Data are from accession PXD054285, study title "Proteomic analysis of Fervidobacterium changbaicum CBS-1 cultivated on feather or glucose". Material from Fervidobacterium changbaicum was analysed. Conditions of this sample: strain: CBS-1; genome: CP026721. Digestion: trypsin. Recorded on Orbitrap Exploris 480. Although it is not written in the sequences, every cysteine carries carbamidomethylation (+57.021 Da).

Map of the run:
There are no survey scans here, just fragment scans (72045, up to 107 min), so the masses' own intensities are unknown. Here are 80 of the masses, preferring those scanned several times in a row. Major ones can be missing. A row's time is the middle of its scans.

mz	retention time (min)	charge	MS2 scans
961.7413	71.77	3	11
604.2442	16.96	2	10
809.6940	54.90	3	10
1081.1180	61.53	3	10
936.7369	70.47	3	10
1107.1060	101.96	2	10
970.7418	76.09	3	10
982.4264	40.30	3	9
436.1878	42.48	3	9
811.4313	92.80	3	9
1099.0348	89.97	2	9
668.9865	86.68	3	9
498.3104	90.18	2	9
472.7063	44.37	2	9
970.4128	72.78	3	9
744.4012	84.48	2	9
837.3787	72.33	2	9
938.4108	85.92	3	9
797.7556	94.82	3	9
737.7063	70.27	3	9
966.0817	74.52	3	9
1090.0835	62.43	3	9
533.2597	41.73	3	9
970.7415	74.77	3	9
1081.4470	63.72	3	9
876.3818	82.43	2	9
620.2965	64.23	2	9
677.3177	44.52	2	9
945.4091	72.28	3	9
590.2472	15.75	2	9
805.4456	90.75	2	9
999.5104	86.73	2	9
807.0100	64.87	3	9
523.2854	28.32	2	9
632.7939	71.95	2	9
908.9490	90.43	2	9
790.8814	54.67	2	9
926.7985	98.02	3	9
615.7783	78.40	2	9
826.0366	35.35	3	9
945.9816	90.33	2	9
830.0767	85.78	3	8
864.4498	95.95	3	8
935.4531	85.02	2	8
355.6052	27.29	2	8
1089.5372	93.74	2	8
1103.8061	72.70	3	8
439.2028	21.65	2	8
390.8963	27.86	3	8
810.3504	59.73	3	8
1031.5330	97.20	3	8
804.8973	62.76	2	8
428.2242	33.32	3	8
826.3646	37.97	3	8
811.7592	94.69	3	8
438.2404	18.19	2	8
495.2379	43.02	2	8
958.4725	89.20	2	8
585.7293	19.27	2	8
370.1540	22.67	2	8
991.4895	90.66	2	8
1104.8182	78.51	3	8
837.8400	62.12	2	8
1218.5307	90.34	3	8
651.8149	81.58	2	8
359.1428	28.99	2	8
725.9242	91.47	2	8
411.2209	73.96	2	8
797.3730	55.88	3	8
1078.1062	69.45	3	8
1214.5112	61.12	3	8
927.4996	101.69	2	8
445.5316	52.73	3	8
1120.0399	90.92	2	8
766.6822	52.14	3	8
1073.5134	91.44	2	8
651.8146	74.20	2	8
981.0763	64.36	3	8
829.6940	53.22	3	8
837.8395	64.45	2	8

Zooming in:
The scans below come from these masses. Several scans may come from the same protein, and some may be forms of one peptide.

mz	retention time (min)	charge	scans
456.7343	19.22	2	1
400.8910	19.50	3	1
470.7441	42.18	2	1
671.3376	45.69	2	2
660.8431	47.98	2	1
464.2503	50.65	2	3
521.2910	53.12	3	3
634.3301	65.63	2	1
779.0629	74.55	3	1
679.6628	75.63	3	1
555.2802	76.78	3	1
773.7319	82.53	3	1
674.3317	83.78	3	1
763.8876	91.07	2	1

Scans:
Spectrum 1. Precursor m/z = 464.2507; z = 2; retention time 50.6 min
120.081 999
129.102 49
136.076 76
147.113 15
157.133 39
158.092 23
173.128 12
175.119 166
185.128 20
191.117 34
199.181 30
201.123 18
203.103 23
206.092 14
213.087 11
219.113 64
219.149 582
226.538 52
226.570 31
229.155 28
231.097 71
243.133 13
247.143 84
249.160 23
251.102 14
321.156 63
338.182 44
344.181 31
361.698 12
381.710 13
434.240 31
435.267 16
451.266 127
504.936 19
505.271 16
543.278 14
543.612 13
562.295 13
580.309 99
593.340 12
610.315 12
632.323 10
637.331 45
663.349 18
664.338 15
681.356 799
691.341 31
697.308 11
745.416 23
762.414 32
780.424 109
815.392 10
Possible identities:
- FVTELYR (confidence 0.70)
- FVTEIYR (confidence 0.25)
From: Dipeptide epimerase (CBS1_07575, A0ABX5QT33)
Peak identities for the leading candidate: 120.081 imm. F; 136.076 imm. Y; 158.092 y1-NH3; 173.128 internal VT-CO; 175.119 y1; 201.123 internal VT; 203.103 internal TE-CO; 213.087 internal TE-H2O; 219.149 a2; 231.097 internal TE; 243.133 internal EL; 247.143 b2; 321.156 y2-NH3; 338.182 y2; 344.181 internal TEL; 381.710 y6-H2O 2+; 434.240 y3-NH3; 451.266 y3; 562.295 y4-H2O; 580.309 y4; 663.349 y5-H2O; 681.356 y5; 762.414 y6-H2O; 780.424 y6

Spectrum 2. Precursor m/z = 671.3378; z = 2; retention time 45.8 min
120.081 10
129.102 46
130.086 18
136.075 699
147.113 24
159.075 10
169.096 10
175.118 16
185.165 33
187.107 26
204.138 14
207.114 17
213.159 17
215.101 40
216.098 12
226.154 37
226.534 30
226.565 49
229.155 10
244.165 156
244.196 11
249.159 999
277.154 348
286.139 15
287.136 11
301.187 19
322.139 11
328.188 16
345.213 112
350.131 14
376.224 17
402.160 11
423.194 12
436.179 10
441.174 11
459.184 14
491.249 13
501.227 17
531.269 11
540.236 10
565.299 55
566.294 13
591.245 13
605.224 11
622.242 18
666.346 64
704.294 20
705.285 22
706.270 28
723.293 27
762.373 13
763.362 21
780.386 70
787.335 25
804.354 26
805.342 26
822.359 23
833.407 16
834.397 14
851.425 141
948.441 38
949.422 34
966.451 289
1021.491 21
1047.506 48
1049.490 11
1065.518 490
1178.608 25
Possible identities:
- YIVDANTGYTPK (confidence 0.99)
From: Dipeptide epimerase (CBS1_07575, A0ABX5QT33)
Peak identities: 129.102 y1-H2O; 130.086 y1-NH3; 136.075 imm. Y; 147.113 y1; 159.075 internal TG; 185.165 internal IV-CO; 187.107 internal VD-CO; 213.159 internal IV; 215.101 internal VD; 216.098 internal NT; 226.154 y2-H2O; 244.165 y2; 249.159 a2; 277.154 b2; 286.139 internal VDA; 287.136 internal ANT; 322.139 internal TGY; 328.188 y3-NH3; 345.213 y3; 376.224 b3; 402.160 internal DANT; 436.179 internal NTGY; 491.249 b4; 565.299 y5; 666.346 y6; 762.373 y7-H2O; 763.362 y7-NH3; 780.386 y7; 833.407 y8-H2O; 834.397 b8; 851.425 y8; 948.441 y9-H2O; 949.422 y9-NH3; 966.451 y9; 1047.506 y10-H2O; 1065.518 y10; 1178.608 y11

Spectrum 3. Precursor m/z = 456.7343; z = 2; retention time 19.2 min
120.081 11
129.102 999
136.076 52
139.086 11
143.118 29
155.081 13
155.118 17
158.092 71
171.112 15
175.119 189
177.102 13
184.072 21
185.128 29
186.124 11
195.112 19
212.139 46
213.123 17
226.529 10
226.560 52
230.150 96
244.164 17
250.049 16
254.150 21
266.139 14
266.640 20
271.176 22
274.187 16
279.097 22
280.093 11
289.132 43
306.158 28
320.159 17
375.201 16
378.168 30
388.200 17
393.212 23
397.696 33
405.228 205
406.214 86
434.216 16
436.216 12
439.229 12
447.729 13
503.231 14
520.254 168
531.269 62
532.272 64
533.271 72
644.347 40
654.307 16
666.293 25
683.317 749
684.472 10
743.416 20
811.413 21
Possible identities:
- TKYDVMR (confidence 0.99)
From: Dipeptide epimerase (CBS1_07575, A0ABX5QT33)
Peak identities: 136.076 imm. Y; 158.092 y1-NH3; 175.119 y1; 212.139 b2-H2O; 213.123 b2-NH3; 230.150 b2; 279.097 internal YD; 289.132 y2-NH3; 306.158 y2; 375.201 b3-H2O; 378.168 internal YDV; 388.200 y3-NH3; 393.212 b3; 397.696 y6-NH3 2+; 405.228 y3; 406.214 y6 2+; 447.729 precursor-H2O 2+; 503.231 y4-NH3; 520.254 y4; 666.293 y5-NH3; 683.317 y5; 811.413 y6

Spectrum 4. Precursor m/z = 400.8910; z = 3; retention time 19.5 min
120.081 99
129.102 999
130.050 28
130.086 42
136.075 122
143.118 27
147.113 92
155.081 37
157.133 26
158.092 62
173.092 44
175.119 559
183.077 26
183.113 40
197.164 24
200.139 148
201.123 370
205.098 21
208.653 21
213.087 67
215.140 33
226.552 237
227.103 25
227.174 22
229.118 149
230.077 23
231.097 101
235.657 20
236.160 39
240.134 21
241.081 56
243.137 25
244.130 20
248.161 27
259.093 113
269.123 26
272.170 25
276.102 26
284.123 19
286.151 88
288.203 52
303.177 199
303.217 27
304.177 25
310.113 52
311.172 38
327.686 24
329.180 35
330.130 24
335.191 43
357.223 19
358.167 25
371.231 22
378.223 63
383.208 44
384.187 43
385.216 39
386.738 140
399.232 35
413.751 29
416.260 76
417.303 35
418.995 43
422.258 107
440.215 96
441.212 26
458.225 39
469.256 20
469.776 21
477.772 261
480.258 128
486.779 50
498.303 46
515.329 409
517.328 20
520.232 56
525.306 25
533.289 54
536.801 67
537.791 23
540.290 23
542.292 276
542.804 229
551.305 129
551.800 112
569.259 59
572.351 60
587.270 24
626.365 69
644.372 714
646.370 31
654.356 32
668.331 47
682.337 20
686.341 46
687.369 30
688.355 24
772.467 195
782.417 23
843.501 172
Possible identities:
- VEEAKEIVQR (confidence 0.99)
From: Dipeptide epimerase (CBS1_07575, A0ABX5QT33)
Peak identities: 158.092 y1-NH3; 175.119 y1; 200.139 internal AK; 201.123 a2; 229.118 b2; 231.097 internal EE-CO; 241.081 internal EE-H2O; 259.093 internal EE; 286.151 y2-NH3; 303.177 y2; 311.172 internal EAK-H2O; 329.180 internal EAK; 330.130 internal EEA; 371.231 internal KEI; 378.223 y6-NH3 2+; 385.216 y3-NH3; 386.738 y6 2+; 422.258 y7 2+; 458.225 internal EEAK; 477.772 y8-H2O 2+; 486.779 y8 2+; 498.303 y4-NH3; 515.329 y4; 542.292 y9-H2O 2+; 551.305 y9 2+; 626.365 y5-H2O; 644.372 y5; 668.331 b6-H2O; 686.341 b6; 772.467 y6; 843.501 y7

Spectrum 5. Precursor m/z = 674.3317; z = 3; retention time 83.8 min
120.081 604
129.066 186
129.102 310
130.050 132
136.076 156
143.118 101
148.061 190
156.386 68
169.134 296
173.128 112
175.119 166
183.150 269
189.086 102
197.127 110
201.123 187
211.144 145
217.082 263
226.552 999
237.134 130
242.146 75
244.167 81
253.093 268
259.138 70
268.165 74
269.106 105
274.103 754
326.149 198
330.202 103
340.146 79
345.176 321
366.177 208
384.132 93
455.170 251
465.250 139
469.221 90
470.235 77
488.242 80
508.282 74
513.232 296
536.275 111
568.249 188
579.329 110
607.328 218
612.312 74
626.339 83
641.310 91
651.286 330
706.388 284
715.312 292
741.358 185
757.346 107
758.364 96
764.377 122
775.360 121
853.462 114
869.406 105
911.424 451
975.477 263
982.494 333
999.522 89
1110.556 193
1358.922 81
Possible identities:
- AGIDIHVFEQPVAMHDIE (confidence 0.99)
From: Dipeptide epimerase (CBS1_07575, A0ABX5QT33)
Peak identities: 120.081 imm. F; 129.066 b2; 130.050 y1-H2O; 148.061 y1; 242.146 b3; 268.165 internal PVA; 340.146 internal AMH; 366.177 internal DIH; 384.132 internal MHD; 455.170 internal AMHD; 513.232 y4; 579.329 a6; 607.328 b6; 706.388 b7; 715.312 y6; 853.462 b8; 911.424 y8; 975.477 y17 2+; 982.494 b9; 1110.556 b10

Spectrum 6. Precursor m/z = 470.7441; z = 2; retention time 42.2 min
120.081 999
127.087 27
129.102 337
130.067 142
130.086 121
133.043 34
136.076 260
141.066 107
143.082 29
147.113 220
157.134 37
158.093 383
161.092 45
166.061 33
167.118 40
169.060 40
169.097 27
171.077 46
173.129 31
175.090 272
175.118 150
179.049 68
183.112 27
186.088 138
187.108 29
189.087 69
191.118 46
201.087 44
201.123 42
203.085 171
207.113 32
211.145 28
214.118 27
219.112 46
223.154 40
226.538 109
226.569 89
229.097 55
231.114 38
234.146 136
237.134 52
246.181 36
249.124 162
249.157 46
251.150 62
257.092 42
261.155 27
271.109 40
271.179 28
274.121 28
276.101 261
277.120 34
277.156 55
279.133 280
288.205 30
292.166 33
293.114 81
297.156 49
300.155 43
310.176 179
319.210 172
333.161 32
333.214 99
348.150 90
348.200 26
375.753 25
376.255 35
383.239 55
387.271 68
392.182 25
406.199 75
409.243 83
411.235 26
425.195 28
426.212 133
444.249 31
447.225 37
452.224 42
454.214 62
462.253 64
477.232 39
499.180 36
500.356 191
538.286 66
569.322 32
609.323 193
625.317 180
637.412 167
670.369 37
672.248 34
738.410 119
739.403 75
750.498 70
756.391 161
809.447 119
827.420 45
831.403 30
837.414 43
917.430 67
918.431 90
Possible identities:
- MAIYEVSK (confidence 0.99)
From: Dipeptide epimerase (CBS1_07575, A0ABX5QT33)
Peak identities: 129.102 y1-H2O; 130.086 y1-NH3; 136.076 imm. Y; 147.113 y1; 175.090 a2; 203.085 b2; 234.146 y2; 333.214 y3; 444.249 y4-H2O; 462.253 y4; 625.317 y5; 738.410 y6; 809.447 y7

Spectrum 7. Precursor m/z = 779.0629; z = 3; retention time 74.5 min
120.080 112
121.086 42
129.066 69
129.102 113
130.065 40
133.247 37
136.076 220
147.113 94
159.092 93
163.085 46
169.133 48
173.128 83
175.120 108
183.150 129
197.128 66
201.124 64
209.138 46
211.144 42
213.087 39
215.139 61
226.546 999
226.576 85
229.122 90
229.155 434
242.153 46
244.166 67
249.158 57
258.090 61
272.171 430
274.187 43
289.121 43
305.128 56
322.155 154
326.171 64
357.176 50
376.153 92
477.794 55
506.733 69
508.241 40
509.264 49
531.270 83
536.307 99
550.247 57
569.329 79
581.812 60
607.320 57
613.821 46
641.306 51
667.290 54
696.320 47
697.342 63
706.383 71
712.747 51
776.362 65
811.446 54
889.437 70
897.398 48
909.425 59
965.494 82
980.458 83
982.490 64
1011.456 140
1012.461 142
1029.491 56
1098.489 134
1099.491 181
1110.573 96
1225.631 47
Relative to scan 5, the neutral mass is about 314.19 Da heavier. Shared peaks include that scan's b2, b3, b6, b7, b9 and b10. Moved by the same mass: that scan's y6 to 1029.491 (y9 here), y8 to 1225.631 (y11 here).
Possible identities:
- AGIDIHVFEQPVAM(ox)HDIEGLK (confidence 0.99)
From: Dipeptide epimerase (CBS1_07575, A0ABX5QT33)
Peak identities: 120.080 imm. F; 129.066 b2; 129.102 y1-H2O; 147.113 y1; 242.153 b3; 357.176 b4; 506.733 y9-NH3 2+; 607.320 b6; 706.383 b7; 811.446 y7; 982.490 b9; 1012.461 y9-NH3; 1029.491 y9; 1110.573 b10; 1225.631 y11

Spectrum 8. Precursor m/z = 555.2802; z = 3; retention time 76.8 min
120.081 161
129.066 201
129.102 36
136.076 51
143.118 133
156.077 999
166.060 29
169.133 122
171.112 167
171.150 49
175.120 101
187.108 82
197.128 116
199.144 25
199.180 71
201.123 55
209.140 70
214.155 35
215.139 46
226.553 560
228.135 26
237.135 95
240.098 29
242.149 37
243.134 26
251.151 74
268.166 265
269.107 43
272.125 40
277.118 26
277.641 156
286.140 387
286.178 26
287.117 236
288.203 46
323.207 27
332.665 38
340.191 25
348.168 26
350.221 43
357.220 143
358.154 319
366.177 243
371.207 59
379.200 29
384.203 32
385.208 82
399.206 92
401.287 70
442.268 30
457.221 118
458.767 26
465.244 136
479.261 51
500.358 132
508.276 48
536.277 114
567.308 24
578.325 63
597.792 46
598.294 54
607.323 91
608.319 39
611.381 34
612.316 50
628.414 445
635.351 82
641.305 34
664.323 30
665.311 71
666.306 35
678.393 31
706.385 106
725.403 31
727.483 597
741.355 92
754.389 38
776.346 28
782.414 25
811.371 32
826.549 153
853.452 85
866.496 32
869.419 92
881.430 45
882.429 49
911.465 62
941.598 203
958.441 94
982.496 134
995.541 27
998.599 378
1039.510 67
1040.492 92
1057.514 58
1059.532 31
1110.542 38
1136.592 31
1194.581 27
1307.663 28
Relative to scan 5, this peptide measures about 357.15 Da lighter. The peaks in common include that scan's b2, b3, b6, b7, b8, b9 and b10. Moved by the same mass: that scan's y4 to 156.077 (y1 here), y6 to 358.154 (y3 here).
Possible identities:
- AGIDIHVFEQPVAMH (confidence 0.99)
From: Dipeptide epimerase (CBS1_07575, A0ABX5QT33)
Peak identities: 120.081 imm. F; 129.066 b2; 156.077 y1; 214.155 a3; 242.149 b3; 268.166 internal PVA; 269.107 y2-H2O; 277.641 y5 2+; 286.140 internal GID; 287.117 y2; 350.221 internal IHV; 358.154 y3; 366.177 internal DIH; 384.203 internal HVF; 399.206 internal PVAM; 457.221 y4; 465.244 internal DIHV; 479.261 internal IDIH; 597.792 y10 2+; 598.294 y10 2+ iso1; 607.323 b6; 665.311 y6-NH3; 678.393 a7; 706.385 b7; 811.371 y7; 853.452 b8; 958.441 y8; 982.496 b9; 1039.510 y9-H2O; 1040.492 y9-NH3; 1057.514 y9; 1110.542 b10; 1194.581 y10; 1307.663 y11

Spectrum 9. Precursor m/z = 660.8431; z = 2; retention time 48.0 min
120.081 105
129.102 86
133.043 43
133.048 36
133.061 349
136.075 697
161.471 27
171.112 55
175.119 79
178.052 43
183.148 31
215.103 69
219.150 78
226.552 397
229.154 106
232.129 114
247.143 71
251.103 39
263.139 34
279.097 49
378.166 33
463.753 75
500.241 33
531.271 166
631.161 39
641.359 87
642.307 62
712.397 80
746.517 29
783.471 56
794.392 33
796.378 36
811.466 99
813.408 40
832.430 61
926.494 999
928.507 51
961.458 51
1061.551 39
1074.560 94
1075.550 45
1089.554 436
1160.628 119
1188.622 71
Possible identities:
- LIREEAVDYVN (confidence 0.99)
From: Dipeptide epimerase (CBS1_07575, A0ABX5QT33)
Peak identities: 133.061 y1; 136.075 imm. Y; 171.112 internal AV; 215.103 y2-NH3; 232.129 y2; 251.103 internal DY-CO; 263.139 internal YV; 279.097 internal DY; 378.166 y3-NH3; 463.753 b8 2+; 641.359 b5; 712.397 b6; 783.471 a7; 811.466 b7; 926.494 b8; 1089.554 b9; 1160.628 a10; 1188.622 b10

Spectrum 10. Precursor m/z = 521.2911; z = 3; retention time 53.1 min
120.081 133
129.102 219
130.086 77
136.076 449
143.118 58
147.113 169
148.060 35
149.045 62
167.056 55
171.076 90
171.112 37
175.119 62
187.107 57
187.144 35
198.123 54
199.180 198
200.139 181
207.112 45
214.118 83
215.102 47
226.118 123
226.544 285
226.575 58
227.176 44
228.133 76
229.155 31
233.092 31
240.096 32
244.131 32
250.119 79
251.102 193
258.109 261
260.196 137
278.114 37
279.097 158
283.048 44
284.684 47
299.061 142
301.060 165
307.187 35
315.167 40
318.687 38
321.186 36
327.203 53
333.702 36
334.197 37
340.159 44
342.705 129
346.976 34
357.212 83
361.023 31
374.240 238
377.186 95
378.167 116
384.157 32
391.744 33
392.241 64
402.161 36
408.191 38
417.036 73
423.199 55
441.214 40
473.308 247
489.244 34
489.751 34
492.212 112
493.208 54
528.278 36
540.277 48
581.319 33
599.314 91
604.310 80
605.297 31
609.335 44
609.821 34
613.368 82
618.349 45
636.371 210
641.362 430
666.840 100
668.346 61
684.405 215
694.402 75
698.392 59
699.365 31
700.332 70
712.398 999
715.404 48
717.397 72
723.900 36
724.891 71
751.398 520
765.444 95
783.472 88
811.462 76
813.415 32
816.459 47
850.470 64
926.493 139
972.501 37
Compared with scan 9, the neutral mass is about 241.18 Da heavier. The peaks in common include scan 9's b5, b6, b7 and b8. Moved by the same mass: scan 9's y1 to 374.240 (y3 here), y2 to 473.308 (y4 here).
Possible identities:
- LIREEAVDYVNIK (confidence 0.99)
From: Dipeptide epimerase (CBS1_07575, A0ABX5QT33)
Peak identities: 129.102 y1-H2O; 130.086 y1-NH3; 136.076 imm. Y; 143.118 internal AV-CO; 147.113 y1; 171.112 internal AV; 187.107 internal VD-CO; 199.180 a2; 200.139 internal NI-CO; 214.118 internal VN; 215.102 internal VD; 227.176 b2; 228.133 internal NI; 251.102 internal DY-CO; 260.196 y2; 279.097 internal DY; 318.687 y5 2+; 321.186 b5 2+; 327.203 internal VNI; 357.212 y3-NH3; 374.240 y3; 378.167 internal VDY; 473.308 y4; 492.212 internal DYVN; 528.278 internal IREE; 613.368 a5; 636.371 y5; 641.362 b5; 668.346 y11 2+; 684.405 a6; 712.398 b6; 724.891 y12 2+; 751.398 y6; 783.472 a7; 811.462 b7; 850.470 y7; 926.493 b8

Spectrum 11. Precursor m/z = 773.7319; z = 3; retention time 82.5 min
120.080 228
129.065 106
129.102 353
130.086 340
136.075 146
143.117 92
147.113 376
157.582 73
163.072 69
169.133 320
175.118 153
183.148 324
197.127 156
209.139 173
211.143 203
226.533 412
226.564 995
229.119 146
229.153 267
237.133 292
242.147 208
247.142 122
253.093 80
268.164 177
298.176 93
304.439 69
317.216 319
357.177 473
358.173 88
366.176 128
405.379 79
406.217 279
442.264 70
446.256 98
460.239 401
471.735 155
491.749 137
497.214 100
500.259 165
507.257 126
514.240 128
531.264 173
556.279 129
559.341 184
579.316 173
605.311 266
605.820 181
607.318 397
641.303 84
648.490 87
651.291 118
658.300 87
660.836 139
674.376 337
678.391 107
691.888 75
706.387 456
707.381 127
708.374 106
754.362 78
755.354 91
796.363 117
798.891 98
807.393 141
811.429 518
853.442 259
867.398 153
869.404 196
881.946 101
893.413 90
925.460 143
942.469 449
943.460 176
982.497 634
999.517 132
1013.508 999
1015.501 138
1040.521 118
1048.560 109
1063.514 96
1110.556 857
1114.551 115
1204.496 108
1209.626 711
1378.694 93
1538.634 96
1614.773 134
Against scan 7, this peptide measures about 15.99 Da lighter. Shared peaks include that scan's b3, b4, b6, b7, b9, b10, y1 and y7. Moved by the same mass: scan 7's y9 to 1013.508, y11 to 1209.626.
Possible identities:
- AGIDIHVFEQPVAMHDIEGLK (confidence 0.99)
From: Dipeptide epimerase (CBS1_07575, A0ABX5QT33)
Peak identities: 120.080 imm. F; 129.065 b2; 129.102 y1-H2O; 130.086 y1-NH3; 147.113 y1; 169.133 internal PV-CO; 197.127 internal PV; 209.139 internal HV-CO; 229.119 internal ID; 237.133 internal HV; 242.147 b3; 247.142 internal VF; 253.093 internal HD; 268.164 internal PVA; 317.216 y3; 357.177 b4; 366.176 internal DIH; 406.217 y7 2+; 446.256 y4; 471.735 y8 2+; 491.749 b9 2+; 497.214 internal MHDI; 507.257 y9 2+; 559.341 y5; 605.311 y11 2+; 607.318 b6; 651.291 internal PVAMHD; 660.836 y12-NH3 2+; 674.376 y6; 678.391 a7; 706.387 b7; 798.891 y14-NH3 2+; 807.393 y14 2+; 811.429 y7; 853.442 b8; 925.460 y16 2+; 942.469 y8; 982.497 b9; 1013.508 y9; 1110.556 b10; 1209.626 y11

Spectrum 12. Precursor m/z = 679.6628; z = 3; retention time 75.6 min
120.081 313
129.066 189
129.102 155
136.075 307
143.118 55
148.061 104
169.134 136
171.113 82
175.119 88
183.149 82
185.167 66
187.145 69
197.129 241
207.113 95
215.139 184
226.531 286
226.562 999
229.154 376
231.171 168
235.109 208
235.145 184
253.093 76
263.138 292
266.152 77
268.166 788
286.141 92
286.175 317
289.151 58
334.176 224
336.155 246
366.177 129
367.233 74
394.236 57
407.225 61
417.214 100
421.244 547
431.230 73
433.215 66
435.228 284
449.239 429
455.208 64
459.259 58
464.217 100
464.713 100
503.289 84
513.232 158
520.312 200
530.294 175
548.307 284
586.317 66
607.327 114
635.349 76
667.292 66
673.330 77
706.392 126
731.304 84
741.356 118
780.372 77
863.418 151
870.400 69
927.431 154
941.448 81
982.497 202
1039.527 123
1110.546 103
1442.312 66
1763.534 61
Relative to scan 5, this peptide measures about 15.99 Da heavier. Shared peaks include scan 5's b2, b6, b7, b9, b10, y1 and y4. Moved by the same mass: scan 5's y6 to 731.304, y8 to 927.431.
Possible identities:
- AGIDIHVFEQPVAM(ox)HDIE (confidence 0.90)
From: Dipeptide epimerase (CBS1_07575, A0ABX5QT33)
Peak identities: 120.081 imm. F; 129.066 b2; 148.061 y1; 455.208 y8-H2O 2+; 464.217 y8 2+; 513.232 y4; 607.327 b6; 706.392 b7; 731.304 y6; 927.431 y8; 982.497 b9; 1110.546 b10

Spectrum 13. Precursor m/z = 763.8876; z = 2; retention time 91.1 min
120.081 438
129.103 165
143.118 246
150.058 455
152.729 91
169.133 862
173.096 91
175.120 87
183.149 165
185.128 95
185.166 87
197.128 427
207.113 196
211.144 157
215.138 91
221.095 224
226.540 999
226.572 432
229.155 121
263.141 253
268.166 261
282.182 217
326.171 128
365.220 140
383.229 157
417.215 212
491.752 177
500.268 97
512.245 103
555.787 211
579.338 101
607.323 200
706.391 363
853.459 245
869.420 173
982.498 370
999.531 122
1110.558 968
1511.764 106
Relative to scan 8, this peptide measures about 137.06 Da lighter. The peaks in common include scan 8's b6, b7, b8, b9 and b10. Moved by the same mass: that scan's y2 to 150.058 (y1 here), y3 to 221.095 (y2 here).
Possible identities:
- AGIDIHVFEQPVAM (confidence 0.99)
From: Dipeptide epimerase (CBS1_07575, A0ABX5QT33)
Peak identities: 120.081 imm. F; 150.058 y1; 221.095 y2; 268.166 internal PVA; 417.215 y4; 491.752 b9 2+; 555.787 b10 2+; 607.323 b6; 706.391 b7; 853.459 b8; 982.498 b9; 1110.558 b10

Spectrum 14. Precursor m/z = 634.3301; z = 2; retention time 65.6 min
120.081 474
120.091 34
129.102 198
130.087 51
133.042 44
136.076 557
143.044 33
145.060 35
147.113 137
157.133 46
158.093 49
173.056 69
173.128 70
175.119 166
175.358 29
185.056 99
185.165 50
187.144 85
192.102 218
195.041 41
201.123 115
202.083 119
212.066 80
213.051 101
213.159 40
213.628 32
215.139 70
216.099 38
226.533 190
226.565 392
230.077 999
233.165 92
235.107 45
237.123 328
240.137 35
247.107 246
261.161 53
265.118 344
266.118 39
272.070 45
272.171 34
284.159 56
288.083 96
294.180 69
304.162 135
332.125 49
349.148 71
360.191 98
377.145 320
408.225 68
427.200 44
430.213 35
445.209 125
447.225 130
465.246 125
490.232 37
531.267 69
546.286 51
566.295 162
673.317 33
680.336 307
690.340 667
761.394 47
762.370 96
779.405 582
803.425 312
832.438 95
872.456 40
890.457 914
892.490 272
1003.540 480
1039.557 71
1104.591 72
Possible identities:
- YTISIGSIEER (confidence 0.99)
From: Dipeptide epimerase (CBS1_07575, A0ABX5QT33)
Peak identities: 136.076 imm. Y; 158.093 y1-NH3; 175.119 y1; 237.123 a2; 247.107 b2-H2O; 265.118 b2; 304.162 y2; 360.191 b3-H2O; 447.225 b4-H2O; 546.286 y4; 673.317 y6-NH3; 690.340 y6; 803.425 y7; 890.457 y8; 1003.540 y9; 1104.591 y10

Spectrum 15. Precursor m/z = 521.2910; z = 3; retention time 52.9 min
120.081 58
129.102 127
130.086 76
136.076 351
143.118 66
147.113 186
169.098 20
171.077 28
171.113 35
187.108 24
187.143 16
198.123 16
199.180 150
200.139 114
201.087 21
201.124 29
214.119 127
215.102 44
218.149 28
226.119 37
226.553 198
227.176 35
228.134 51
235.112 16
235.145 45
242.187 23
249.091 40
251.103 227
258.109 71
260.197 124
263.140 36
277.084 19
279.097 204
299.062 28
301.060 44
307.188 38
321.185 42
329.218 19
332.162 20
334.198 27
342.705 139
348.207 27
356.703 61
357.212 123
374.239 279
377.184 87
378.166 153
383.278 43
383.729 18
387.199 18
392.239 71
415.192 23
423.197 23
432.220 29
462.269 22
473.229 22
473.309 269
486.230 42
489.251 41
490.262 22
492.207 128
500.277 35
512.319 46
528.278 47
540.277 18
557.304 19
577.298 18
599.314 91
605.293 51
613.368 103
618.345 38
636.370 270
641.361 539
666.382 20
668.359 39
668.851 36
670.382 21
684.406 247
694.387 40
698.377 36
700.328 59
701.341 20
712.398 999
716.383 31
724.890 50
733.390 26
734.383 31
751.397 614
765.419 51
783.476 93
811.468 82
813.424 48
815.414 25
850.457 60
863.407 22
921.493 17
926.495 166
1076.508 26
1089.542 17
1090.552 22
Same precursor as scan 10 and at about the same time. Recurring here: that scan's b8, y1, y2, y3, y4, y5, y6 and y12 2+.
Possible identities:
- LIREEAVDYVNIK (confidence 0.99)
From: Dipeptide epimerase (CBS1_07575, A0ABX5QT33)
Peak identities: 129.102 y1-H2O; 130.086 y1-NH3; 136.076 imm. Y; 143.118 internal AV-CO; 147.113 y1; 171.113 internal AV; 187.108 internal VD-CO; 199.180 a2; 200.139 internal NI-CO; 201.087 internal EA; 214.119 internal VN; 215.102 internal VD; 227.176 b2; 228.134 internal NI; 235.145 internal YV-CO; 242.187 y2-H2O; 251.103 internal DY-CO; 260.197 y2; 263.140 internal YV; 279.097 internal DY; 321.185 b5 2+; 356.703 b6 2+; 357.212 y3-NH3; 374.239 y3; 377.184 internal YVN; 378.166 internal VDY; 383.278 b3; 415.192 internal REE; 473.309 y4; 486.230 internal REEA; 492.207 internal DYVN; 512.319 b4; 528.278 internal IREE; 613.368 a5; 636.370 y5; 641.361 b5; 684.406 a6; 694.387 b6-H2O; 712.398 b6; 716.383 y12-NH3 2+; 724.890 y12 2+; 733.390 y6-H2O; 751.397 y6; 783.476 a7; 811.468 b7; 926.495 b8

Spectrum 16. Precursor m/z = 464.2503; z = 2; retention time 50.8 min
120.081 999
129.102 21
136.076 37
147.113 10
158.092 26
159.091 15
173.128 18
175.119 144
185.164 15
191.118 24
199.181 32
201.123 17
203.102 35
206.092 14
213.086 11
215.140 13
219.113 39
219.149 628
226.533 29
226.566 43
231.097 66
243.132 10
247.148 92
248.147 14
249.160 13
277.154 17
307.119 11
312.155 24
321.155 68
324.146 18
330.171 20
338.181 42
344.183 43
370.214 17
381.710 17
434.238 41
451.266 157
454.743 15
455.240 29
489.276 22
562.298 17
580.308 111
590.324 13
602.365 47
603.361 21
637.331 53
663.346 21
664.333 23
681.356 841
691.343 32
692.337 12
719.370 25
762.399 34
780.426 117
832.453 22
Possible identities:
- FVTELYR (confidence 0.70)
- FVTEIYR (confidence 0.25)
From: Dipeptide epimerase (CBS1_07575, A0ABX5QT33)
Peak identities for the leading candidate: 120.081 imm. F; 136.076 imm. Y; 158.092 y1-NH3; 173.128 internal VT-CO; 175.119 y1; 201.123 internal VT; 203.102 internal TE-CO; 213.086 internal TE-H2O; 215.140 internal EL-CO; 219.149 a2; 231.097 internal TE; 243.132 internal EL; 247.148 b2; 249.160 internal LY-CO; 277.154 internal LY; 321.155 y2-NH3; 338.181 y2; 344.183 internal TEL; 381.710 y6-H2O 2+; 434.238 y3-NH3; 451.266 y3; 455.240 precursor-H2O 2+; 562.298 y4-H2O; 580.308 y4; 590.324 b5; 663.346 y5-H2O; 664.333 y5-NH3; 681.356 y5; 780.426 y6

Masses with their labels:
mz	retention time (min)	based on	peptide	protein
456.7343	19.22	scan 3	TKYDVMR	Dipeptide epimerase (A0ABX5QT33)
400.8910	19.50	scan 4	VEEAKEIVQR	Dipeptide epimerase (A0ABX5QT33)
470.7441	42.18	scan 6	MAIYEVSK	Dipeptide epimerase (A0ABX5QT33)
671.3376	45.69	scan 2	YIVDANTGYTPK	Dipeptide epimerase (A0ABX5QT33)
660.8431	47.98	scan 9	LIREEAVDYVN	Dipeptide epimerase (A0ABX5QT33)
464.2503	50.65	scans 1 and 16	FVTELYR (I or L uncertain)	Dipeptide epimerase (A0ABX5QT33)
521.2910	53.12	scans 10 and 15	LIREEAVDYVNIK	Dipeptide epimerase (A0ABX5QT33)
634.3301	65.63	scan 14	YTISIGSIEER	Dipeptide epimerase (A0ABX5QT33)
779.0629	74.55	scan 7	AGIDIHVFEQPVAM(ox)HDIEGLK	Dipeptide epimerase (A0ABX5QT33)
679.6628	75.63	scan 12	AGIDIHVFEQPVAM(ox)HDIE	Dipeptide epimerase (A0ABX5QT33)
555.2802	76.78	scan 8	AGIDIHVFEQPVAMH	Dipeptide epimerase (A0ABX5QT33)
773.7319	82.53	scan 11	AGIDIHVFEQPVAMHDIEGLK	Dipeptide epimerase (A0ABX5QT33)
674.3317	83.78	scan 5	AGIDIHVFEQPVAMHDIE	Dipeptide epimerase (A0ABX5QT33)
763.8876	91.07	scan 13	AGIDIHVFEQPVAM	Dipeptide epimerase (A0ABX5QT33)

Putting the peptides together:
- Scans 1, 2, 3, 4, 5, 6, 7, 8, 9, 10, 11, 12, 13, 14, 15 and 16: 12 peptides of Dipeptide epimerase (CBS1_07575, A0ABX5QT33). These scans cover residues 133-153, 174-181, 185-196, 201-228 and 246-265 of its 342 residues.